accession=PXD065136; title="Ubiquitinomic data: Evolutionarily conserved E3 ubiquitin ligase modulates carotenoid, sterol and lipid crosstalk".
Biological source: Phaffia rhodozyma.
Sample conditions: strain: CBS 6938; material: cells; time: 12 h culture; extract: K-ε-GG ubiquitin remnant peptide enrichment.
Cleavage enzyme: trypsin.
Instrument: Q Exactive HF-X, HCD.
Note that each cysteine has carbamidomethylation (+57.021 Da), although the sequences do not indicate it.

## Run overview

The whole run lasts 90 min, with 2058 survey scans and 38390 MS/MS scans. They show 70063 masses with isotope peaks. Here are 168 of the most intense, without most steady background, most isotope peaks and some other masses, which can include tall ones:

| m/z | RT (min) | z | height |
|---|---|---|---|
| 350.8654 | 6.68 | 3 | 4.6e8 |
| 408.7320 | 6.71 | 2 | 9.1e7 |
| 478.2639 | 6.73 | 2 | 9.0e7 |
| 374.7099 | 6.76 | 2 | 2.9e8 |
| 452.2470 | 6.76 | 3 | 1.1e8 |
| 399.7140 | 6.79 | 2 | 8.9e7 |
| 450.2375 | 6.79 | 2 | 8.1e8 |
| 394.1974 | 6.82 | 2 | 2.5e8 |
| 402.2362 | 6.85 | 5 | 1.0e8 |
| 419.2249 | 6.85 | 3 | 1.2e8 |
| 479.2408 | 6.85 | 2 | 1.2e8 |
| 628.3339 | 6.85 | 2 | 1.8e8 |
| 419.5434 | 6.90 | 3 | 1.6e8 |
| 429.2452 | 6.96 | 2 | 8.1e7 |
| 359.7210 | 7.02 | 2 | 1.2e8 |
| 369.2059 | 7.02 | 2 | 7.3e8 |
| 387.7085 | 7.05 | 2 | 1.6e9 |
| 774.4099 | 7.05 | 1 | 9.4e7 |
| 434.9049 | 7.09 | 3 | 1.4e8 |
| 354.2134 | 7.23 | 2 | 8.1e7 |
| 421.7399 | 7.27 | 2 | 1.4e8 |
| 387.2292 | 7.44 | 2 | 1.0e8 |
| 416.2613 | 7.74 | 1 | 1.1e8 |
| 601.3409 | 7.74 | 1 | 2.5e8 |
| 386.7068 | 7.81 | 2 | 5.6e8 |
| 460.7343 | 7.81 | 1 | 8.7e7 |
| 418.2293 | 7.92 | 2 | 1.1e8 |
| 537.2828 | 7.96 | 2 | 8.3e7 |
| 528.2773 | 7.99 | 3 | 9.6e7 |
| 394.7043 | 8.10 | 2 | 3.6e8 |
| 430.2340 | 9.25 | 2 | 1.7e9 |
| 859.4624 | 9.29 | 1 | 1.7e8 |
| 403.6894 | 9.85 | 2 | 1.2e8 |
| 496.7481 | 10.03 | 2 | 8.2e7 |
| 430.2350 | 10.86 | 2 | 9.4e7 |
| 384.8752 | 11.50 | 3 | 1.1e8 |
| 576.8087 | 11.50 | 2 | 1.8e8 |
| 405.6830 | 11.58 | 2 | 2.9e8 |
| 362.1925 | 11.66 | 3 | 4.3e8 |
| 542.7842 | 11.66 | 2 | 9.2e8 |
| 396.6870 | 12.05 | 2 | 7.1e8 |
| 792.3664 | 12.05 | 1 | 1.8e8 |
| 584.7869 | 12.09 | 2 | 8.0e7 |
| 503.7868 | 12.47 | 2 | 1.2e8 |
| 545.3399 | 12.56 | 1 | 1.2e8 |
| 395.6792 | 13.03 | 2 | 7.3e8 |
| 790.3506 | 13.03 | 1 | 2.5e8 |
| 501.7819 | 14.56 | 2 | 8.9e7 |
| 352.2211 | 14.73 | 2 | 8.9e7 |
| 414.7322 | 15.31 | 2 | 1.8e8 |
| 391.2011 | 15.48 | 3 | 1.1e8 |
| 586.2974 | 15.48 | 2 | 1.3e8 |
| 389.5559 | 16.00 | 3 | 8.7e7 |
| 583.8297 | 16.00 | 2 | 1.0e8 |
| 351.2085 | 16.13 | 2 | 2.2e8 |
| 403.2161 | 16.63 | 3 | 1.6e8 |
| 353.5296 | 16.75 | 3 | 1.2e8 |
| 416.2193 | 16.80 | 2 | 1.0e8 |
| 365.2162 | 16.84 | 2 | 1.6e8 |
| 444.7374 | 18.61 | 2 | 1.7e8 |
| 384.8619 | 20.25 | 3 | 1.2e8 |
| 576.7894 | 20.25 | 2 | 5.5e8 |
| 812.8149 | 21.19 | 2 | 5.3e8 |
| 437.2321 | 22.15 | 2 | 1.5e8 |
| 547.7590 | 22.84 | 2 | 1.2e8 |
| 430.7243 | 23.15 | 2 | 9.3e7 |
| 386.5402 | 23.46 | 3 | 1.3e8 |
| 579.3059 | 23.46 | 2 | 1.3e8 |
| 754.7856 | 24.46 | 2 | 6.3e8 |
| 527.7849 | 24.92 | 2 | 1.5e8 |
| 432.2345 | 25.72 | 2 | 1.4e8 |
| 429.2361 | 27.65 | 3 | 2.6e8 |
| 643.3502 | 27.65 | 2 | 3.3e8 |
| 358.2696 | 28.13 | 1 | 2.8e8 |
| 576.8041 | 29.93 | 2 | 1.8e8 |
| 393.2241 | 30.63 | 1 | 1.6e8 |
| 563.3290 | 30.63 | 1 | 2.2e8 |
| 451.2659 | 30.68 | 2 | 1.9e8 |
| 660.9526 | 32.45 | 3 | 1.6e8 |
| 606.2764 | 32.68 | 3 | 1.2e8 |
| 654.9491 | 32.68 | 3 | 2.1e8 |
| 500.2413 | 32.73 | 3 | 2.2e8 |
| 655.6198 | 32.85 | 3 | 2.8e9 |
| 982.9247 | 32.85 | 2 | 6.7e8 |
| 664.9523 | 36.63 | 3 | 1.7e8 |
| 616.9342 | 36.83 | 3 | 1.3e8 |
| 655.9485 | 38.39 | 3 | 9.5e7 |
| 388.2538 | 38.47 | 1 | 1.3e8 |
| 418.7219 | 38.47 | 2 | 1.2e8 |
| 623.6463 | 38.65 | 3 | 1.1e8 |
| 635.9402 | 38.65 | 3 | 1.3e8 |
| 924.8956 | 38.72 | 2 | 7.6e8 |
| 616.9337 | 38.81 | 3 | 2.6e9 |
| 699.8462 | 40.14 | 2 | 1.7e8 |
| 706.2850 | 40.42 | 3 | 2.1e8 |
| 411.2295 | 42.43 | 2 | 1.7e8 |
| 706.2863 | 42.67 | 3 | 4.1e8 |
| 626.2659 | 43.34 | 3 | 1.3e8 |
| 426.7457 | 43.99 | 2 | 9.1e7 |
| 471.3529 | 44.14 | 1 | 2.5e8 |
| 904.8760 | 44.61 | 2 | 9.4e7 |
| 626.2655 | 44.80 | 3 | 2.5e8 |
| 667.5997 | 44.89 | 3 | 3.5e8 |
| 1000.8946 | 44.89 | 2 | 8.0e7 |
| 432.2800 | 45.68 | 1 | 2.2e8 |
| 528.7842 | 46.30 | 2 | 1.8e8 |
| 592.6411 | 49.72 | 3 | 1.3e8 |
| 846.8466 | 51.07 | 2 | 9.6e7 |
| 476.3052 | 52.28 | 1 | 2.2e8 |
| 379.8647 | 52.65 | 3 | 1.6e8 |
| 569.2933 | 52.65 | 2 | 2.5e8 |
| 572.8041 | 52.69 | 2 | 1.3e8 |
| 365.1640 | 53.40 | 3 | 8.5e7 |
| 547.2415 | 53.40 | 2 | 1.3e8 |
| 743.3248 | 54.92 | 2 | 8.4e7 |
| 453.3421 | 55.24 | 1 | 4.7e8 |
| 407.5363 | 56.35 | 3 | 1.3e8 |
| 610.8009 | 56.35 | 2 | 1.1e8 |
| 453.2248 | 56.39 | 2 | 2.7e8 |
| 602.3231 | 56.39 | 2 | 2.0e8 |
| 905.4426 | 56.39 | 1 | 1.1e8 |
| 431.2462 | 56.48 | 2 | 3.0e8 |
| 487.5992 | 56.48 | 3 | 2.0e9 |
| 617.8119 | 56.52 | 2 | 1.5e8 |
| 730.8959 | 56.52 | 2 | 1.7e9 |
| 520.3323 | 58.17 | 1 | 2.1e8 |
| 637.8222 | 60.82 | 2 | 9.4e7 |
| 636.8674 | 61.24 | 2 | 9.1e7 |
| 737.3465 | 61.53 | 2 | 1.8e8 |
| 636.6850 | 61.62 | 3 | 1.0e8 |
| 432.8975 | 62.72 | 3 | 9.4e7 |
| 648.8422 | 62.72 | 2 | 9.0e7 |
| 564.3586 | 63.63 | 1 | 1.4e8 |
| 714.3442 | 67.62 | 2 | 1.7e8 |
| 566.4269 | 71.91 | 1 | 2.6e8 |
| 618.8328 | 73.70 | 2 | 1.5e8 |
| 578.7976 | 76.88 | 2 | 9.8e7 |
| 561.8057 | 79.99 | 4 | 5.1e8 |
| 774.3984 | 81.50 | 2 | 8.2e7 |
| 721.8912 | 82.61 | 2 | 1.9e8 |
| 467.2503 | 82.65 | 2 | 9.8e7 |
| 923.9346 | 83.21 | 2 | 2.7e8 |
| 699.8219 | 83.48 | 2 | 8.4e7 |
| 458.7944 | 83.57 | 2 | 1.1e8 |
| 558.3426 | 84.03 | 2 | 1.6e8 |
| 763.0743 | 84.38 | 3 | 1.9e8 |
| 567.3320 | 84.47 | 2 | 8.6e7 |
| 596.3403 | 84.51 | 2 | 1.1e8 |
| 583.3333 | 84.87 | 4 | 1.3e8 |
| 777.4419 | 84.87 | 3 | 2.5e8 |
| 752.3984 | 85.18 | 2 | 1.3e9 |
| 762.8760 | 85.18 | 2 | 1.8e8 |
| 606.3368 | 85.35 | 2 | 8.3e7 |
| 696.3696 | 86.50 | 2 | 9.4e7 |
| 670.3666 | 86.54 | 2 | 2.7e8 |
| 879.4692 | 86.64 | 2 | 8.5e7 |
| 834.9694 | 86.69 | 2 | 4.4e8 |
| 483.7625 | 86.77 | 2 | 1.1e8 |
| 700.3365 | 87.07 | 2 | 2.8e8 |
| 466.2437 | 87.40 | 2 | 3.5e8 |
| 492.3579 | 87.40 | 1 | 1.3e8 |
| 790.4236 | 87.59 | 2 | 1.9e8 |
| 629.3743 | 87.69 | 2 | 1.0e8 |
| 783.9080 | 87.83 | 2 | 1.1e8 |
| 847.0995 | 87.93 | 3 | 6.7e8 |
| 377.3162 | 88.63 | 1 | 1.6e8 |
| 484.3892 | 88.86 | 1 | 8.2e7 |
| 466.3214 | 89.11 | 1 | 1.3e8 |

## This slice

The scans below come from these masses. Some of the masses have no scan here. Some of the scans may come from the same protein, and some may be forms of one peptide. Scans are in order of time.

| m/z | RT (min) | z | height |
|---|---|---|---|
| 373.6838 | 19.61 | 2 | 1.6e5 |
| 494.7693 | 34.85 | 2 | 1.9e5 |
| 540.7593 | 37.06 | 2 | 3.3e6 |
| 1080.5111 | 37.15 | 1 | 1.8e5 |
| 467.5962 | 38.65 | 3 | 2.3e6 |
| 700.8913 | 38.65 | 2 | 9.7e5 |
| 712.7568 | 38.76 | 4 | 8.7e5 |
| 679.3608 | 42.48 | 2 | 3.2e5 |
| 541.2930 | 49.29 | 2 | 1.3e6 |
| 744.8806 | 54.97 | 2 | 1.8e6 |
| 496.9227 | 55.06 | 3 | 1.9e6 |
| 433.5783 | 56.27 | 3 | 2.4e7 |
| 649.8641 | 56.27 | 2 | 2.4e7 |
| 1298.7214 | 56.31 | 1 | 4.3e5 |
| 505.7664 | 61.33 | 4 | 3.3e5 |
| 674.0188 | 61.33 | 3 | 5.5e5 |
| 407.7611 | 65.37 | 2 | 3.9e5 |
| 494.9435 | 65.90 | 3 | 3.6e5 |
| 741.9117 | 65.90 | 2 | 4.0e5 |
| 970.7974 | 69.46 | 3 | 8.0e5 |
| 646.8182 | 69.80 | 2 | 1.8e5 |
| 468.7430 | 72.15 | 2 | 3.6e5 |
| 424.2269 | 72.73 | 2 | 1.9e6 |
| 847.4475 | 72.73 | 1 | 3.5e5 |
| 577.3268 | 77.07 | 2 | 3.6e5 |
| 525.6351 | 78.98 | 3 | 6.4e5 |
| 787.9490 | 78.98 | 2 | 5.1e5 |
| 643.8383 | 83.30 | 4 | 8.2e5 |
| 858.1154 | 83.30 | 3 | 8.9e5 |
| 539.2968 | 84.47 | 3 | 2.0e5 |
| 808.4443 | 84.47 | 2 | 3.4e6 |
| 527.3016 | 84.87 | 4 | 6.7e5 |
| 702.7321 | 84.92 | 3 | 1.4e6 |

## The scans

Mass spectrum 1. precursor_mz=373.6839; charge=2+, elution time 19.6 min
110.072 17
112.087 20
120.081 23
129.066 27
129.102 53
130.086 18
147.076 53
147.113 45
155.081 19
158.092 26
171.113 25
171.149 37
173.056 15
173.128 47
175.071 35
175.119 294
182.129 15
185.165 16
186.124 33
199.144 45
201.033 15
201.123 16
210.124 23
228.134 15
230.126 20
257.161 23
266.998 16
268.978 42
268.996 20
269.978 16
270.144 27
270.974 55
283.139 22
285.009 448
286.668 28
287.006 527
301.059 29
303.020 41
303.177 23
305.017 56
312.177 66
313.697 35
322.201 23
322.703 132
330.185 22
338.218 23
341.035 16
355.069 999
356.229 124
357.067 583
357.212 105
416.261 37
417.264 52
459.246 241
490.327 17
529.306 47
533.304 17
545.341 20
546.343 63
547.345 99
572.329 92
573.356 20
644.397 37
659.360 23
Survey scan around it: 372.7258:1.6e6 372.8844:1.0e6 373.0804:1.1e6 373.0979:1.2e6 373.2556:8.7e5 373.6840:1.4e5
Putative peptide: unknown

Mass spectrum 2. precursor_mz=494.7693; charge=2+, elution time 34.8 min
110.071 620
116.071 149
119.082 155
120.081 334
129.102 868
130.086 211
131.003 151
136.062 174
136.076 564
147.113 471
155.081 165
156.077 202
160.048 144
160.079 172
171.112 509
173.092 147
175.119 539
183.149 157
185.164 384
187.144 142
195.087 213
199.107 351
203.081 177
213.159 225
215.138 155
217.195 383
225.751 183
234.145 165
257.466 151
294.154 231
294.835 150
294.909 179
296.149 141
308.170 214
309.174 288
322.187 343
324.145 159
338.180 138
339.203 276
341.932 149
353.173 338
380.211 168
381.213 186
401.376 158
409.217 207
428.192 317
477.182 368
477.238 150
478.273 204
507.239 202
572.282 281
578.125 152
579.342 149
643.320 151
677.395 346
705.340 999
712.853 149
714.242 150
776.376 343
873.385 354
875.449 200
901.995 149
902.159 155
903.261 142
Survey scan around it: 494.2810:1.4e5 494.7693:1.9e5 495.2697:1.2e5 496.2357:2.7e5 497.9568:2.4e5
Putative peptide: IGLPTGSESK, probability 90%
Annotated peaks: y(1) 147.11, y(2) 234.15, y(5) 507.24, y(7) 705.34, y(7)^2 353.17, y(9) 875.45, b(2) 171.11, y(1)-H2O 129.10, y(1)-NH3 130.09

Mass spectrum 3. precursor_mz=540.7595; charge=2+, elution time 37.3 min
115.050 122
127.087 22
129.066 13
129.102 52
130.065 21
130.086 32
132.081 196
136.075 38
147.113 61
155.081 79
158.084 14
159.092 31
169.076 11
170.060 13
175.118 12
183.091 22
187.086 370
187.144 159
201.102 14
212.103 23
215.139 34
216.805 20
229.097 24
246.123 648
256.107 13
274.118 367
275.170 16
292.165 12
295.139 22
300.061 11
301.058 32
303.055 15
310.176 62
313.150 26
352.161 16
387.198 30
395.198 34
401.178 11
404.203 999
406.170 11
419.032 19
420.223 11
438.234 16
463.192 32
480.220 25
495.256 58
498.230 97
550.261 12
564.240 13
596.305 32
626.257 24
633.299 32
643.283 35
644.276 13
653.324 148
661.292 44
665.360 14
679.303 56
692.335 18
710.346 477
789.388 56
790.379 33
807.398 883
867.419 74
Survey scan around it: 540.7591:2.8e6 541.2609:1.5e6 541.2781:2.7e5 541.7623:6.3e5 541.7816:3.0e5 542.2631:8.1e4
Putative peptide: SWPGGTGQYK, probability 99%
Annotated peaks: y(1) 147.11, y(2) 310.18, y(3) 438.23, y(4) 495.26, y(5) 596.31, y(6) 653.32, y(7) 710.35, y(8) 807.40, y(8)^2 404.20, b(2) 274.12, b(7) 643.28, y(1)-H2O 129.10, y(1)-NH3 130.09, y(2)-H2O 292.17, y(3)-H2O 420.22, y(7)-H2O 692.34, y(8)-H2O 789.39, y(8)-NH3 790.38, y(8)-H2O^2 395.20, b(2)-H2O 256.11, a(2) 246.12, internal GG 115.05, internal PG-CO 127.09, internal PG 155.08, internal PGG 212.10, internal PGGT 313.15, internal PGGTGQ 498.23, immonium Y 136.08, immonium W 159.09

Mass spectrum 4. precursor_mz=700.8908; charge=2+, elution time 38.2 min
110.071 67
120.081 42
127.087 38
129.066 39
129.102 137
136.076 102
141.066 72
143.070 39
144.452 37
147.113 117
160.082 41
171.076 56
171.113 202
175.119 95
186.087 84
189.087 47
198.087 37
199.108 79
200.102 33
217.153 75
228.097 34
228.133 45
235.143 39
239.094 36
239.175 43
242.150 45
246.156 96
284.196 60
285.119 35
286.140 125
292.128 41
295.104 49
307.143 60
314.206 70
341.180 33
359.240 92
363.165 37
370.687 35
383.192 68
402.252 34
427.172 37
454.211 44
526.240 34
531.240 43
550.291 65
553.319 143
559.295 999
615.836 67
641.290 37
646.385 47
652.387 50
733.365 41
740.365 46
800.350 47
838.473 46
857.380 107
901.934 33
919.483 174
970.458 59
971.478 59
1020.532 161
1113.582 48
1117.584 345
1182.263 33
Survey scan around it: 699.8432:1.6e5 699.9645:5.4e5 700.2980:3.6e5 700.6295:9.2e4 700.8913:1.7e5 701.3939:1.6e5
Relative to scan 2, the neutral mass is about 412.24 Da heavier. Recurring here: that scan's b(2) and y(1). Moved by the same mass, divided by the ion's charge: scan 2's y(2) to 646.39 (y(5) here), y(5) to 919.48 (y(8) here), y(7) to 1117.58 (y(10) here), y(7)^2 to 559.30 (y(10)^2 here).
Putative peptide: IGLPTGSESK(+114.04)AVK, probability 98%
Annotated peaks: y(1) 147.11, y(5) 646.39, y(8) 919.48, y(9) 1020.53, y(10) 1117.58, y(10)^2 559.30, y(11)^2 615.84, b(2) 171.11, b(3) 284.20, y(1)-H2O 129.10, y(10)-H2O^2 550.29, internal PT 199.11

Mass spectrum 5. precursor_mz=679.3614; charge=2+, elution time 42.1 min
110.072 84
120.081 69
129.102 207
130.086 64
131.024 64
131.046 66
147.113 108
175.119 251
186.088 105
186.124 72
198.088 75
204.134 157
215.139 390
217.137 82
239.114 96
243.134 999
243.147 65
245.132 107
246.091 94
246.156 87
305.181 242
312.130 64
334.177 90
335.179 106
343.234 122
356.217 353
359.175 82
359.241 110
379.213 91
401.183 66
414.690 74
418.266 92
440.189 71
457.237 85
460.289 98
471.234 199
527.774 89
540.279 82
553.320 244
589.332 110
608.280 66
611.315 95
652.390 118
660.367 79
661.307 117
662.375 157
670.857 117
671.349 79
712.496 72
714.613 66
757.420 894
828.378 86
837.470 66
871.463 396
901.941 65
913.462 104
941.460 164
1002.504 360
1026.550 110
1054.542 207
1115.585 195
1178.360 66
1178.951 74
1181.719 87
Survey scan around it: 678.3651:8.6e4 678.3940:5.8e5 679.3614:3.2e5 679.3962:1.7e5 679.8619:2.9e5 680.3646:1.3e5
Putative peptide: IEIMNPAEK(+114.04)AK, probability 99%
Annotated peaks: y(1) 147.11, y(3) 460.29, y(4) 589.33, y(5) 660.37, y(6) 757.42, y(6)^2 379.21, y(7) 871.46, y(8) 1002.50, y(9) 1115.59, b(2) 243.13, b(3) 356.22, y(1)-H2O 129.10, y(1)-NH3 130.09, a(2) 215.14, internal IM-CO 217.14, internal IM 245.13, internal MN 246.09, internal IMN 359.18, internal PAEK(+114.04) 540.28, internal PAEK(+114.04)A 611.32

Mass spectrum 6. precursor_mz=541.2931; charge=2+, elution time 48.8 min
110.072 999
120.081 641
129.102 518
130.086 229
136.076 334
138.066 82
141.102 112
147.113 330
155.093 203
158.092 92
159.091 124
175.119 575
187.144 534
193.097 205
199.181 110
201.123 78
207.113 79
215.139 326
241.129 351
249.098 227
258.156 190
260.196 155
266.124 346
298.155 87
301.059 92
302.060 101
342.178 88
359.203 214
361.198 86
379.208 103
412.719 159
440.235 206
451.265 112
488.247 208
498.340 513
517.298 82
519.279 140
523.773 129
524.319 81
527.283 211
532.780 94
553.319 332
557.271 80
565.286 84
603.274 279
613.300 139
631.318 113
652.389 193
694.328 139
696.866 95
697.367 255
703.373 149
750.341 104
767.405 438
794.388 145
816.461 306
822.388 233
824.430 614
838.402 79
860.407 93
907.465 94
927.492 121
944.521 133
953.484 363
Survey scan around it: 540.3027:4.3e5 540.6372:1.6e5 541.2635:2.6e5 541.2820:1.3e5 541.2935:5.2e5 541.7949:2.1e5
Putative peptide: HQLWEQIK, probability 99%
Annotated peaks: y(1) 147.11, y(2) 260.20, y(4) 517.30, y(5) 703.37, y(6) 816.46, y(7) 944.52, b(2) 266.12, b(3) 379.21, b(4) 565.29, b(5) 694.33, b(6) 822.39, y(1)-H2O 129.10, y(1)-NH3 130.09, y(7)-NH3 927.49, b(2)-NH3 249.10, b(3)-H2O 361.20, a(6) 794.39, parent-NH3^2 532.78, internal QLWE 557.27, immonium H 110.07, immonium W 159.09

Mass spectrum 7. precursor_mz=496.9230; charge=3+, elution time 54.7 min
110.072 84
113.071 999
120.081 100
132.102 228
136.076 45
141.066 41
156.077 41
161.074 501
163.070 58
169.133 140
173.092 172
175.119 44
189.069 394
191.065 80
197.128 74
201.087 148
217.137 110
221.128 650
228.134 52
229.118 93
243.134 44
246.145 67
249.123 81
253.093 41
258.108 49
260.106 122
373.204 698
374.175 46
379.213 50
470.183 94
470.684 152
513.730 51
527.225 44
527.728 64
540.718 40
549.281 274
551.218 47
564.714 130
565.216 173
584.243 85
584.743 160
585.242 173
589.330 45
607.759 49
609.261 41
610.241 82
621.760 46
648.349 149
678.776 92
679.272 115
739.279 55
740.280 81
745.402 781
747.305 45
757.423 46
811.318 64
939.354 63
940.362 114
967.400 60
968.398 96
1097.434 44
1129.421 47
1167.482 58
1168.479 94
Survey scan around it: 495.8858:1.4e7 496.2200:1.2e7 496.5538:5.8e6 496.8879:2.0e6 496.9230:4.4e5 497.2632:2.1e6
Against scan 5, the neutral mass is about 131.04 Da heavier. Shared peaks include that scan's y(4), y(6) and y(6)^2. Moved by the same mass: scan 5's b(2) to 374.18 (b(3) here).
Putative peptide: MIEIMNPAEKAK(+114.04), probability 85%
Annotated peaks: y(4) 589.33, y(6) 757.42, y(6)^2 379.21, b(3) 374.18, a(2) 217.14

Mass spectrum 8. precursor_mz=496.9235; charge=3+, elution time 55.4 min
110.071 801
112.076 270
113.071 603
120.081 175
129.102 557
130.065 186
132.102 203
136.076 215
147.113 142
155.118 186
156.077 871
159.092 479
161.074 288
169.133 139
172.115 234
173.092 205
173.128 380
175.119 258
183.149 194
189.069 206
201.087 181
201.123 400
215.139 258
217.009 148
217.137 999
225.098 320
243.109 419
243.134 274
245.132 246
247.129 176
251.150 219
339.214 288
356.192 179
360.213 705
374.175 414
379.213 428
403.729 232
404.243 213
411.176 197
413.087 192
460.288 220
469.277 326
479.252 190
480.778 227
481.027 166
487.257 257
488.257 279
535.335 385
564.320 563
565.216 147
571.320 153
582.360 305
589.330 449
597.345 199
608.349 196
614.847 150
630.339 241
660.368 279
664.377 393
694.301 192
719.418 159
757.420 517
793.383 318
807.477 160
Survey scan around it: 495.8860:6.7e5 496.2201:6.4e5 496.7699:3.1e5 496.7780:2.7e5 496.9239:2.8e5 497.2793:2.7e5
Same precursor as scan 7. A modification may sit on another residue here, which would move the fragments between the two sites. Shared peaks include that scan's b(3), y(4), y(6) and y(6)^2.
Putative peptide: MIEIMNPAEK(+114.04)AK, probability 98%
Annotated peaks: y(1) 147.11, y(3) 460.29, y(4) 589.33, y(5) 660.37, y(6) 757.42, y(6)^2 379.21, b(2) 245.13, b(3) 374.18, b(4) 487.26, y(1)-H2O 129.10, y(2)-NH3 201.12, y(4)-H2O 571.32, a(2) 217.14

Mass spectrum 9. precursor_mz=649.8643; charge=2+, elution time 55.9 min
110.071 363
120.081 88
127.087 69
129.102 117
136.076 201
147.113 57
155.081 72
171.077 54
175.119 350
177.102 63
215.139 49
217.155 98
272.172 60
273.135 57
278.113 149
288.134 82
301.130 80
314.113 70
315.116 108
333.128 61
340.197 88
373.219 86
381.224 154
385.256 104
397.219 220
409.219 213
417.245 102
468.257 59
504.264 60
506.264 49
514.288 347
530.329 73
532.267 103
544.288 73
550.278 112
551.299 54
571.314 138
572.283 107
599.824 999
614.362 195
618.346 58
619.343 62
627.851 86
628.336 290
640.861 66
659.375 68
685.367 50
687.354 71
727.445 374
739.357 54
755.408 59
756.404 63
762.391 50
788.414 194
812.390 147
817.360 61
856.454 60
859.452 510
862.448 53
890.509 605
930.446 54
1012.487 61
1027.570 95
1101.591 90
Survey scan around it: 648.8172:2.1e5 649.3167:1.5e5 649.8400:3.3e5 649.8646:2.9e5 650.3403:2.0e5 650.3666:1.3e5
Putative peptide: TGLHYLTQPLR, probability 99%
Annotated peaks: y(1) 175.12, y(3) 385.26, y(5) 614.36, y(6) 727.45, y(7) 890.51, y(8) 1027.57, y(8)^2 514.29, b(4) 409.22, b(5) 572.28, b(6) 685.37, b(9)^2 506.26, a(4) 381.22, a(5) 544.29, parent-H2O^2 640.86, immonium H 110.07, immonium Y 136.08

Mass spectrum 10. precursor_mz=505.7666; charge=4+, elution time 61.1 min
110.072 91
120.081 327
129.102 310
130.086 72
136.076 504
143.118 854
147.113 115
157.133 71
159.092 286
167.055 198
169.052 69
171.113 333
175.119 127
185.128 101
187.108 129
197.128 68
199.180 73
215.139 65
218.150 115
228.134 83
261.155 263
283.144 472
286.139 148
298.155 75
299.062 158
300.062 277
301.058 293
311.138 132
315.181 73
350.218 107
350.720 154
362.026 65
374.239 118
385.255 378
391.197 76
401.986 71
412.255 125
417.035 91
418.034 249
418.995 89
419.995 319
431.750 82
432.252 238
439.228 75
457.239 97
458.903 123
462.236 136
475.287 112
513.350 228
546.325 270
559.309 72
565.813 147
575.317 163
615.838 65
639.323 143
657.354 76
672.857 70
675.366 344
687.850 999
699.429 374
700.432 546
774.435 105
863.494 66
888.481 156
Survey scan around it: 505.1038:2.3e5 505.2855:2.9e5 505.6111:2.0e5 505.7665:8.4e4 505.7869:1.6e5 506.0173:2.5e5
Putative peptide: LALNYAPCFRPQEK(+114.04)AK, probability 99%
Annotated peaks: y(1) 147.11, y(2) 218.15, y(8)^2 559.31, y(9)^2 639.32, y(10)^2 687.85, y(10)^3 458.90, b(2) 185.13, b(4) 412.26, b(5) 575.32, y(1)-H2O 129.10, y(1)-NH3 130.09, a(2) 157.13, internal LNY 391.20, internal ALNY 462.24, immonium F 120.08, immonium Y 136.08

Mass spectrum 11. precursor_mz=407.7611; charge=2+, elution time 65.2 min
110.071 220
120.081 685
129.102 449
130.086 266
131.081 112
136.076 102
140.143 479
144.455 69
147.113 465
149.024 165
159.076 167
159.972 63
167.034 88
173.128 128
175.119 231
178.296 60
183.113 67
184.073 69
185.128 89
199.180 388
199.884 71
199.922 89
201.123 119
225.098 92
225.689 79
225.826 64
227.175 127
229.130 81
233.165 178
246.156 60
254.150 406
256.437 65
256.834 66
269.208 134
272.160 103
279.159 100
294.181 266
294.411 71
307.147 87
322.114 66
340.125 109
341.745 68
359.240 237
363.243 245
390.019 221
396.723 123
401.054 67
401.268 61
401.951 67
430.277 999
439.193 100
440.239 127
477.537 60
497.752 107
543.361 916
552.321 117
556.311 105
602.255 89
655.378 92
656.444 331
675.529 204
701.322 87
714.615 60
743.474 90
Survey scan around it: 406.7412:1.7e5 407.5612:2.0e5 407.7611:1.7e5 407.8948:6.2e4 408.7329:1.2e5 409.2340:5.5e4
Putative peptide: ASLLALAR, probability 99%
Annotated peaks: y(1) 175.12, y(2) 246.16, y(3) 359.24, y(4) 430.28, y(5) 543.36, y(6) 656.44, y(7) 743.47, b(2) 159.08, b(3) 272.16, y(2)-NH3 229.13, b(3)-H2O 254.15, a(2) 131.08

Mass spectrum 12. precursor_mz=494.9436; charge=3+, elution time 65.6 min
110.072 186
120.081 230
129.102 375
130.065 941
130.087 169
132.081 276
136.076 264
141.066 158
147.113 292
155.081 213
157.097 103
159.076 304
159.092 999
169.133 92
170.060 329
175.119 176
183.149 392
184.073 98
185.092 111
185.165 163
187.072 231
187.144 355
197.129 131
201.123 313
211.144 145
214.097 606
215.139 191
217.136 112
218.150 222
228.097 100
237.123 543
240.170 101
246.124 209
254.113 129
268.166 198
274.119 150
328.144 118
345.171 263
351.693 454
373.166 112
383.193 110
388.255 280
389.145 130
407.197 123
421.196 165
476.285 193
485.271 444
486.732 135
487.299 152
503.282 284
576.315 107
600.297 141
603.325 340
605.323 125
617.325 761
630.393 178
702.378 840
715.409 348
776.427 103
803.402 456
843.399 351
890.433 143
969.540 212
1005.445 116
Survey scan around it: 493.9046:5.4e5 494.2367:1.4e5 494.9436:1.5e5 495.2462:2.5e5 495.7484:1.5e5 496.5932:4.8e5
Putative peptide: GEITLPGLPEK(+114.04)SK, probability 99%
Annotated peaks: y(1) 147.11, y(3) 476.29, y(4) 605.32, y(5) 702.38, y(5)^2 351.69, y(8) 969.54, y(8)^2 485.27, b(2) 187.07, y(1)-H2O 129.10, y(1)-NH3 130.09, b(4)-H2O 383.19, a(2) 159.08, internal LPG 268.17

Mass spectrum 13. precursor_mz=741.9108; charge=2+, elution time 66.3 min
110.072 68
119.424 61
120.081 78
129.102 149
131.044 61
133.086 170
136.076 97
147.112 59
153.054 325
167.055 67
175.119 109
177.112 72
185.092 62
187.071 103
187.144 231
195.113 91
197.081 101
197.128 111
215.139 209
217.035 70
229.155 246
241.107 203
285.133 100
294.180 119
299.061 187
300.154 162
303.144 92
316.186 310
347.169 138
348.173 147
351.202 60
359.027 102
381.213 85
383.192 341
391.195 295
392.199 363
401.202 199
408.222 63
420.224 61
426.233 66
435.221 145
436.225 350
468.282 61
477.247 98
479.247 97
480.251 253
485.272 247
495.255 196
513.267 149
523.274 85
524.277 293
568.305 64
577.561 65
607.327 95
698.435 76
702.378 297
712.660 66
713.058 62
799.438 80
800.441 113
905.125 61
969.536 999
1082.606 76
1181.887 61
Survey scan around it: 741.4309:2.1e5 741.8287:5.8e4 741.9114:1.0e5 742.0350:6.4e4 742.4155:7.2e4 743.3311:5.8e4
The same neutral mass as scan 12, in a different charge state. The peaks in common include scan 12's b(2), y(1), y(5), y(8) and y(8)^2.
Putative peptide: GEITLPGLPEK(+114.04)SK, probability 99%
Annotated peaks: y(1) 147.11, y(5) 702.38, y(8) 969.54, y(8)^2 485.27, b(2) 187.07, b(3) 300.15, b(4) 401.20, y(1)-H2O 129.10, b(4)-H2O 383.19

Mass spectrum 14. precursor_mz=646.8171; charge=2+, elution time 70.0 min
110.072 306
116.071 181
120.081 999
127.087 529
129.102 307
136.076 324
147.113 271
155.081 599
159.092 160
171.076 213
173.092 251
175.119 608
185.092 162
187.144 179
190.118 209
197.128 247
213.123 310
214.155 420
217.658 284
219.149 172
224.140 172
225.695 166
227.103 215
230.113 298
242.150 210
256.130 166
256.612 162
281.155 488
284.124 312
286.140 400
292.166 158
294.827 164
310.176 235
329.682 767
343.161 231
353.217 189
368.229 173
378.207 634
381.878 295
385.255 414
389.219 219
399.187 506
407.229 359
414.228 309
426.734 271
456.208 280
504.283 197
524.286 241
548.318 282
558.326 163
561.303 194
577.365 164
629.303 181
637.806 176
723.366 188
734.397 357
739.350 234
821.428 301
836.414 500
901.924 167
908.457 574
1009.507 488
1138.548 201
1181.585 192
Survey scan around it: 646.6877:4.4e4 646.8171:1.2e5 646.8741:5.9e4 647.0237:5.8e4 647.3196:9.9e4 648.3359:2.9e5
Putative peptide: GPETSSWYPIR, probability 99%
Annotated peaks: y(1) 175.12, y(3) 385.26, y(4) 548.32, y(5) 734.40, y(6) 821.43, y(7) 908.46, y(8) 1009.51, y(9) 1138.55, b(2) 155.08, b(3) 284.12, y(3)-NH3 368.23, a(2) 127.09, a(3) 256.13, parent-H2O^2 637.81, immonium Y 136.08, immonium W 159.09

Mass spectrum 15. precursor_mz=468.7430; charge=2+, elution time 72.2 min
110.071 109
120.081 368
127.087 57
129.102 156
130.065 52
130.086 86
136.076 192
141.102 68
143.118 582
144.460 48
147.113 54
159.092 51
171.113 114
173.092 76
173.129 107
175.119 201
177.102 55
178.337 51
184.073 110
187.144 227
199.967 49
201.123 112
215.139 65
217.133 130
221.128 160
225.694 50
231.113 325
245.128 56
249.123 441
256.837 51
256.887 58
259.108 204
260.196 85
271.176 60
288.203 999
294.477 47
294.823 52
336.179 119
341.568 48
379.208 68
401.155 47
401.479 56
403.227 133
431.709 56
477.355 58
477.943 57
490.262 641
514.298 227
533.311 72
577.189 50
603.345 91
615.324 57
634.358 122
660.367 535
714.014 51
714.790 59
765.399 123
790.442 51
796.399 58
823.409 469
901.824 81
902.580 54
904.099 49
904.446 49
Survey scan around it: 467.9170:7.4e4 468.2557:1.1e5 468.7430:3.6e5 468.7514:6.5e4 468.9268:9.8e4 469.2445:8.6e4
Putative peptide: EFGLSDLR, probability 99%
Annotated peaks: y(1) 175.12, y(2) 288.20, y(3) 403.23, y(4) 490.26, y(5) 603.35, y(6) 660.37, y(2)-NH3 271.18, b(2)-H2O 259.11, a(2) 249.12, immonium F 120.08

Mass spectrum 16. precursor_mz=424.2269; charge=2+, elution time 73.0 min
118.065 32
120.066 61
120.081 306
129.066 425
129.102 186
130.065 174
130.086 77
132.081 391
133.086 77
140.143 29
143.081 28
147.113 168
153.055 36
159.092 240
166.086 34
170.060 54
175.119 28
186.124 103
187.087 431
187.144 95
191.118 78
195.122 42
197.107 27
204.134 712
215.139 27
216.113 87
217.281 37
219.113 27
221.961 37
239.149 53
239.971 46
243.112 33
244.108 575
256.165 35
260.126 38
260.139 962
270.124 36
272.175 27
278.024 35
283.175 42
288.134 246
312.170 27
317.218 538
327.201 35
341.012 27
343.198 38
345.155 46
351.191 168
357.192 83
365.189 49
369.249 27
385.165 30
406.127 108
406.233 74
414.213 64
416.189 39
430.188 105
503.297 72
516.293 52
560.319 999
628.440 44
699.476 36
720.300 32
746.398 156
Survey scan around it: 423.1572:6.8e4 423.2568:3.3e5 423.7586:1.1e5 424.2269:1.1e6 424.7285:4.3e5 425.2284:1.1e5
Putative peptide: TWGWIGK, probability 99%
Annotated peaks: y(1) 147.11, y(2) 204.13, y(3) 317.22, y(4) 503.30, y(5) 560.32, y(6) 746.40, b(2) 288.13, b(3) 345.16, y(1)-H2O 129.10, y(1)-NH3 130.09, y(2)-H2O 186.12, y(6)-NH3^2 365.19, b(2)-H2O 270.12, a(2) 260.14, internal WG-CO 216.11, internal WG 244.11, internal GWI 357.19, internal GWIG 414.21, internal WGW 430.19, immonium W 159.09

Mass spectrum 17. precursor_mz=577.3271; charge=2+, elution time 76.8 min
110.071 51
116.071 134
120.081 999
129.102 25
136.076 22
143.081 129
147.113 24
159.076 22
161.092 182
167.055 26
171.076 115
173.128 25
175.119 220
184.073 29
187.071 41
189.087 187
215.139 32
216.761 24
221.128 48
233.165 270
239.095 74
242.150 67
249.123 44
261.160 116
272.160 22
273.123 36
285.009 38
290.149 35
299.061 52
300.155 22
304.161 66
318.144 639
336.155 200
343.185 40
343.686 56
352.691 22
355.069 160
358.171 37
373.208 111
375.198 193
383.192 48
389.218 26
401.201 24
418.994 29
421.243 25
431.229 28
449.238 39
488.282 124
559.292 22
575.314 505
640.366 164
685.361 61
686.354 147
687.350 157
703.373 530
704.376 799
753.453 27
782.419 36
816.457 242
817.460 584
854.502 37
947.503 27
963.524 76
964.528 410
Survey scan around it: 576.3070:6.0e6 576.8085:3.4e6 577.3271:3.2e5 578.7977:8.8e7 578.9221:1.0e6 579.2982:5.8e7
Compared with scan 13, this peptide measures about 329.17 Da lighter. Shared peaks include that scan's b(2), b(3), b(4) and y(1). Moved by the same mass: that scan's y(5) to 373.21 (y(3) here), y(8) to 640.37 (y(6) here).
Putative peptide: GEITLPGLPEK, probability 90%
Annotated peaks: y(1) 147.11, y(3) 373.21, y(5)^2 272.16, y(6) 640.37, y(7) 753.45, y(8) 854.50, b(2) 187.07, b(3) 300.16, b(4) 401.20, y(1)-H2O 129.10, b(4)-H2O 383.19, a(2) 159.08
Another precursor seems to contribute: STFLQSIAER (2+), giving y(1) 175.12, b(2) 189.09, y(2) 304.16, b(3) 336.16, y(3) 375.20, b(4) 449.24, y(4) 488.28, y(5) 575.31, y(6) 703.37, y(7) 816.46, y(8) 963.52

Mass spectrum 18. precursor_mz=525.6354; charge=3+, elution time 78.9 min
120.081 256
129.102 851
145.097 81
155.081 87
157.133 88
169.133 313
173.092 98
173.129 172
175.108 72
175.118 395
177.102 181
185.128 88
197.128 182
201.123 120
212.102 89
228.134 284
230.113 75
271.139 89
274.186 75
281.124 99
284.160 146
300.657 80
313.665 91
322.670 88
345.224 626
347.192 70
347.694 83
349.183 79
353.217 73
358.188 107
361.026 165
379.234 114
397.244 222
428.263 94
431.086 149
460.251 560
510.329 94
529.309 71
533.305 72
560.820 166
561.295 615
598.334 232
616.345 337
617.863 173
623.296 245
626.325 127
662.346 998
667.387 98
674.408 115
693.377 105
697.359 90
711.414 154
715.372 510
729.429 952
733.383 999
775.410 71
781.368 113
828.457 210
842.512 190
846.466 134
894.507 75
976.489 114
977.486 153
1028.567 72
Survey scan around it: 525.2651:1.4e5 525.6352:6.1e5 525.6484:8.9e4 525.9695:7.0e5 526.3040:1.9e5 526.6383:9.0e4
Putative peptide: GFKPVSLLATTDAVR, probability 99%
Annotated peaks: y(1) 175.12, y(2) 274.19, y(3) 345.22, y(4) 460.25, y(5) 561.30, y(6) 662.35, y(7) 733.38, y(8) 846.47, b(5) 529.31, b(6) 616.35, b(7) 729.43, b(8) 842.51, y(6)-H2O^2 322.67, y(7)-H2O 715.37, y(7)-H2O^2 358.19, y(8)-H2O 828.46, y(10)-H2O 1028.57, b(6)-H2O 598.33, b(7)-H2O 711.41, a(2) 177.10, internal AT-CO 145.10, internal AT-H2O 155.08, internal LA-CO 157.13, internal PV-CO 169.13, internal AT 173.09, internal SL-CO 173.13, internal LA 185.13, internal PV 197.13, internal SL 201.12, internal PVS 284.16, internal PVSL 397.24, internal PVSLL 510.33, immonium F 120.08

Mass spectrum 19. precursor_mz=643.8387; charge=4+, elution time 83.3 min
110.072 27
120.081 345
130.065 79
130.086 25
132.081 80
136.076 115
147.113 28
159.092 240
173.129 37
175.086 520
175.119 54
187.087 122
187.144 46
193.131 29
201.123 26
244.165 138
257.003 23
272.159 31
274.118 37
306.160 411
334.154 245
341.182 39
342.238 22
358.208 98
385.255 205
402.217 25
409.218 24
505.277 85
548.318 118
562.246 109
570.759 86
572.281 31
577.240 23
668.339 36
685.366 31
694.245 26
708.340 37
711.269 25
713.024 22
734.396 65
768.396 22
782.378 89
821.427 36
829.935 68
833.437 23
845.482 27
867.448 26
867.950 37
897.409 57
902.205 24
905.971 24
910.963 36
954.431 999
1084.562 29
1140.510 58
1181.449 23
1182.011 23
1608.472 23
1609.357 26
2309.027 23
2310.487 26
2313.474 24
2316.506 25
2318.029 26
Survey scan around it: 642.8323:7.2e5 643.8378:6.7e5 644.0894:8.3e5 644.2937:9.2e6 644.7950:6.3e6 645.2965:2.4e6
Relative to scan 9, this peptide measures about 1273.61 Da heavier. Recurring here: that scan's b(4), b(5), b(6), y(1) and y(3).
Putative peptide: TGLHYLTQPLRGPETSSWYPIR, probability 90%
Annotated peaks: y(1) 175.12, y(3) 385.26, y(3)^2 193.13, y(4) 548.32, y(5) 734.40, y(6) 821.43, y(14)^2 829.94, b(3) 272.16, b(4) 409.22, b(5) 572.28, b(6) 685.37, y(6)-H2O^2 402.22, b(7)-H2O 768.40, b(16)-H2O^2 867.45, b(16)-NH3^2 867.95, b(17)-H2O^2 910.96, a(3) 244.17, immonium H 110.07, immonium Y 136.08, immonium W 159.09
Another precursor seems to contribute: FWGDNYFNPK (2+), giving y(1) 147.11, b(2) 334.15, y(3) 358.21, y(4) 505.28, y(5) 668.34, y(6) 782.38, y(7) 897.41, y(8) 954.43, y(9) 1140.51

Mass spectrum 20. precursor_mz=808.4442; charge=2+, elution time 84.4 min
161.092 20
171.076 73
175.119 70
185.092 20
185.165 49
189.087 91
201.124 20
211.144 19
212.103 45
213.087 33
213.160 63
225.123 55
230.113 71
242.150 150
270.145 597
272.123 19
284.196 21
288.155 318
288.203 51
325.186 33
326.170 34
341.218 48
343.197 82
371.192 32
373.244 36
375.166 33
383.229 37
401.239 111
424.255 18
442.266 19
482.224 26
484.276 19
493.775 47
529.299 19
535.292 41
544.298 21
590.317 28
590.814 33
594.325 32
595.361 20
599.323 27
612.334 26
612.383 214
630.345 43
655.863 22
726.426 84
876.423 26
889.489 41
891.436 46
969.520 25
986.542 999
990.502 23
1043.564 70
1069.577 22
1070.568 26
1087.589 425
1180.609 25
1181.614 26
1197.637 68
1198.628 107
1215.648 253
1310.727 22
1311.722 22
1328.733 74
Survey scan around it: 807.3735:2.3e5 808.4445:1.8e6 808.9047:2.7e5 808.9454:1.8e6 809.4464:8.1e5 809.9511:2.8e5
Putative peptide: STVLQTPYNPLNLR, probability 99%
Annotated peaks: y(1) 175.12, y(2) 288.20, y(5) 612.38, y(6) 726.43, y(7) 889.49, y(8) 986.54, y(8)^2 493.78, y(9) 1087.59, y(9)^2 544.30, y(10) 1215.65, y(11) 1328.73, b(2) 189.09, b(3) 288.16, b(4) 401.24, b(5) 529.30, b(6) 630.35, y(5)-NH3 595.36, y(8)-NH3 969.52, y(9)-H2O 1069.58, y(9)-NH3 1070.57, y(9)-H2O^2 535.29, y(10)-NH3 1198.63, y(10)-H2O^2 599.32, y(11)-H2O 1310.73, y(11)-H2O^2 655.86, b(2)-H2O 171.08, b(3)-H2O 270.15, b(4)-H2O 383.23, b(6)-H2O 612.33, a(2) 161.09, a(4) 373.24, internal VL-CO 185.17, internal TV 201.12, internal PL 211.14, internal NP 212.10, internal VL 213.16, internal QT 230.11, internal LQ 242.15, internal NPL 325.19, internal VLQ 341.22, internal LQT 343.20, internal PYN 375.17, internal TVLQ 442.27, y(11)-H2O isotope 1311.72

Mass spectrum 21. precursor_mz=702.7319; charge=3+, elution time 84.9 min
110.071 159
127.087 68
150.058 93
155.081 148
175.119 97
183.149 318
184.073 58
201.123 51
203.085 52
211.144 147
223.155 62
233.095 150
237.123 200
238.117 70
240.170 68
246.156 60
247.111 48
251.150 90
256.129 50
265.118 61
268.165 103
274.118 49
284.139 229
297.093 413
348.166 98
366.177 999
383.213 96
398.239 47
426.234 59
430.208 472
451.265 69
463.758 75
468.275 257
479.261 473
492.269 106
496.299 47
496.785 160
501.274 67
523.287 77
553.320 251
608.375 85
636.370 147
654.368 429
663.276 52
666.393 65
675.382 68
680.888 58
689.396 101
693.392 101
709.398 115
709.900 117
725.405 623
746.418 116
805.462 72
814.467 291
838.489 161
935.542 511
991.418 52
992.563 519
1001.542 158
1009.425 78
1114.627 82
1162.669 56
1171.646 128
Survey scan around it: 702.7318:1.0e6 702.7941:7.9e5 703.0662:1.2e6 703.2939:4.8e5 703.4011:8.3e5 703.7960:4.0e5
Putative peptide: DIHIPIGPTGLGPIATGLHAR, probability 99%
Annotated peaks: y(1) 175.12, y(2) 246.16, y(3) 383.21, y(4) 496.30, y(5) 553.32, y(6) 654.37, y(7) 725.41, y(8) 838.49, y(9) 935.54, y(9)^2 468.28, y(10) 992.56, y(10)^2 496.79, y(12) 1162.67, y(14)^2 680.89, y(15)^2 709.40, y(17)^2 814.47, b(3) 366.18, b(4) 479.26, b(6) 689.40, b(7) 746.42, b(10) 1001.54, b(10)^2 501.27, b(11) 1114.63, b(12) 1171.65, y(17)-H2O^2 805.46, b(3)-H2O 348.17, b(9)-H2O^2 463.76, b(10)-H2O^2 492.27, a(2) 201.12, a(4) 451.27, internal GP-CO 127.09, internal GP 155.08, internal IP-CO 183.15, internal IP 211.14, internal IH-CO 223.16, internal GPT-H2O 238.12, internal IH 251.15, internal GPT 256.13, internal PIG 268.17, internal PTGLG 426.23, internal PIGPTG 523.29, immonium H 110.07, y(15)^2 isotope 709.90

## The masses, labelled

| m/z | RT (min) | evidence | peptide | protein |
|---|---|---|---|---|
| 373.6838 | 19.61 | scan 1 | not assigned | - |
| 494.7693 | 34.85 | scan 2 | IGLPTGSESK | Branched-chain-amino-acid aminotransferase (A0A0F7SPC9) |
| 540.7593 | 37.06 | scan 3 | SWPGGTGQYK | Branched-chain-amino-acid aminotransferase (A0A0F7SPC9) |
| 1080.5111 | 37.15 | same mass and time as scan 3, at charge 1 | SWPGGTGQYK | Branched-chain-amino-acid aminotransferase (A0A0F7SPC9) |
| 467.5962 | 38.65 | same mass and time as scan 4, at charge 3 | IGLPTGSESK(+114.04)AVK | Branched-chain-amino-acid aminotransferase (A0A0F7SPC9) |
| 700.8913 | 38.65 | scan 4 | IGLPTGSESK(+114.04)AVK | Branched-chain-amino-acid aminotransferase (A0A0F7SPC9) |
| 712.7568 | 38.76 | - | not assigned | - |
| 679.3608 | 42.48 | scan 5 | IEIMNPAEK(+114.04)AK | DUF7330 domain-containing protein (A0A0F7SHC5) |
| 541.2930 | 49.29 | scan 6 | HQLWEQIK | Small ribosomal subunit protein mS33 (A0A0F7SVM5) |
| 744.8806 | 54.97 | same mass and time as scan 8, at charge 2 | MIEIMNPAEK(+114.04)AK | DUF7330 domain-containing protein (A0A0F7SHC5) |
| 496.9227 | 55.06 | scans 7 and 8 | MIEIMNPAEK(+114.04)AK | DUF7330 domain-containing protein (A0A0F7SHC5) |
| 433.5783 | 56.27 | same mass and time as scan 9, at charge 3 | TGLHYLTQPLR | Small ribosomal subunit protein mS33 (A0A0F7SVM5) |
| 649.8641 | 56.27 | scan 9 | TGLHYLTQPLR | Small ribosomal subunit protein mS33 (A0A0F7SVM5) |
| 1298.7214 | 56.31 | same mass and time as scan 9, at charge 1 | TGLHYLTQPLR | Small ribosomal subunit protein mS33 (A0A0F7SVM5) |
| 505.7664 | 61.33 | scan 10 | LALNYAPCFRPQEK(+114.04)AK | Branched-chain-amino-acid aminotransferase (A0A0F7SPC9) |
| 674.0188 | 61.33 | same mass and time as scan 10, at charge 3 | LALNYAPCFRPQEK(+114.04)AK | Branched-chain-amino-acid aminotransferase (A0A0F7SPC9) |
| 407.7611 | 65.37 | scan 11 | ASLLALAR | Branched-chain-amino-acid aminotransferase (A0A0F7SPC9) |
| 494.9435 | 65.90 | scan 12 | GEITLPGLPEK(+114.04)SK | Branched-chain-amino-acid aminotransferase (A0A0F7SPC9) |
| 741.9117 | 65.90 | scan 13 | GEITLPGLPEK(+114.04)SK | Branched-chain-amino-acid aminotransferase (A0A0F7SPC9) |
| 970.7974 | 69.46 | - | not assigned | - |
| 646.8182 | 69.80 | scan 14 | GPETSSWYPIR | Small ribosomal subunit protein mS33 (A0A0F7SVM5) |
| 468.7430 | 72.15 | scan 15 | EFGLSDLR | Branched-chain-amino-acid aminotransferase (A0A0F7SPC9) |
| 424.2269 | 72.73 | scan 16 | TWGWIGK | DUF7330 domain-containing protein (A0A0F7SHC5) |
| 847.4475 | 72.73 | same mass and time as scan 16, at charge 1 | TWGWIGK | DUF7330 domain-containing protein (A0A0F7SHC5) |
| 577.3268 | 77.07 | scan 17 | GEITLPGLPEK | Branched-chain-amino-acid aminotransferase (A0A0F7SPC9) |
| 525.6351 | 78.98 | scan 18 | GFKPVSLLATTDAVR | Branched-chain-amino-acid aminotransferase (A0A0F7SPC9) |
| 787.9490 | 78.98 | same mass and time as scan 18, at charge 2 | GFKPVSLLATTDAVR | Branched-chain-amino-acid aminotransferase (A0A0F7SPC9) |
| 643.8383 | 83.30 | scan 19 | TGLHYLTQPLRGPETSSWYPIR | Small ribosomal subunit protein mS33 (A0A0F7SVM5) |
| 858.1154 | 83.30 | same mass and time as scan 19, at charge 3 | TGLHYLTQPLRGPETSSWYPIR | Small ribosomal subunit protein mS33 (A0A0F7SVM5) |
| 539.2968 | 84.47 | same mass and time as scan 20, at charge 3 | STVLQTPYNPLNLR | Small ribosomal subunit protein mS33 (A0A0F7SVM5) |
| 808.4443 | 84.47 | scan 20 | STVLQTPYNPLNLR | Small ribosomal subunit protein mS33 (A0A0F7SVM5) |
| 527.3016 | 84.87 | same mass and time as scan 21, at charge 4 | DIHIPIGPTGLGPIATGLHAR | Branched-chain-amino-acid aminotransferase (A0A0F7SPC9) |
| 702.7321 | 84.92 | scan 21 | DIHIPIGPTGLGPIATGLHAR | Branched-chain-amino-acid aminotransferase (A0A0F7SPC9) |

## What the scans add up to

- Scans 2, 3, 4, 10, 11, 12, 13, 15, 17, 18 and 21: 10 peptides of Branched-chain-amino-acid aminotransferase (A0A0F7SPC9, Phaffia rhodozyma). These scans cover residues 182-222, 274-281, 286-298, 305-312 and 338-371 of its 392 residues.
- Scans 5, 7, 8 and 16: 3 peptides of DUF7330 domain-containing protein (A0A0F7SHC5, Phaffia rhodozyma). These scans cover residues 1-12 and 445-451 of its 486 residues.
- Scans 6, 9, 14, 19 and 20: 5 peptides of Small ribosomal subunit protein mS33 (A0A0F7SVM5, Phaffia rhodozyma). These scans cover residues 19-54 and 75-82 of its 108 residues.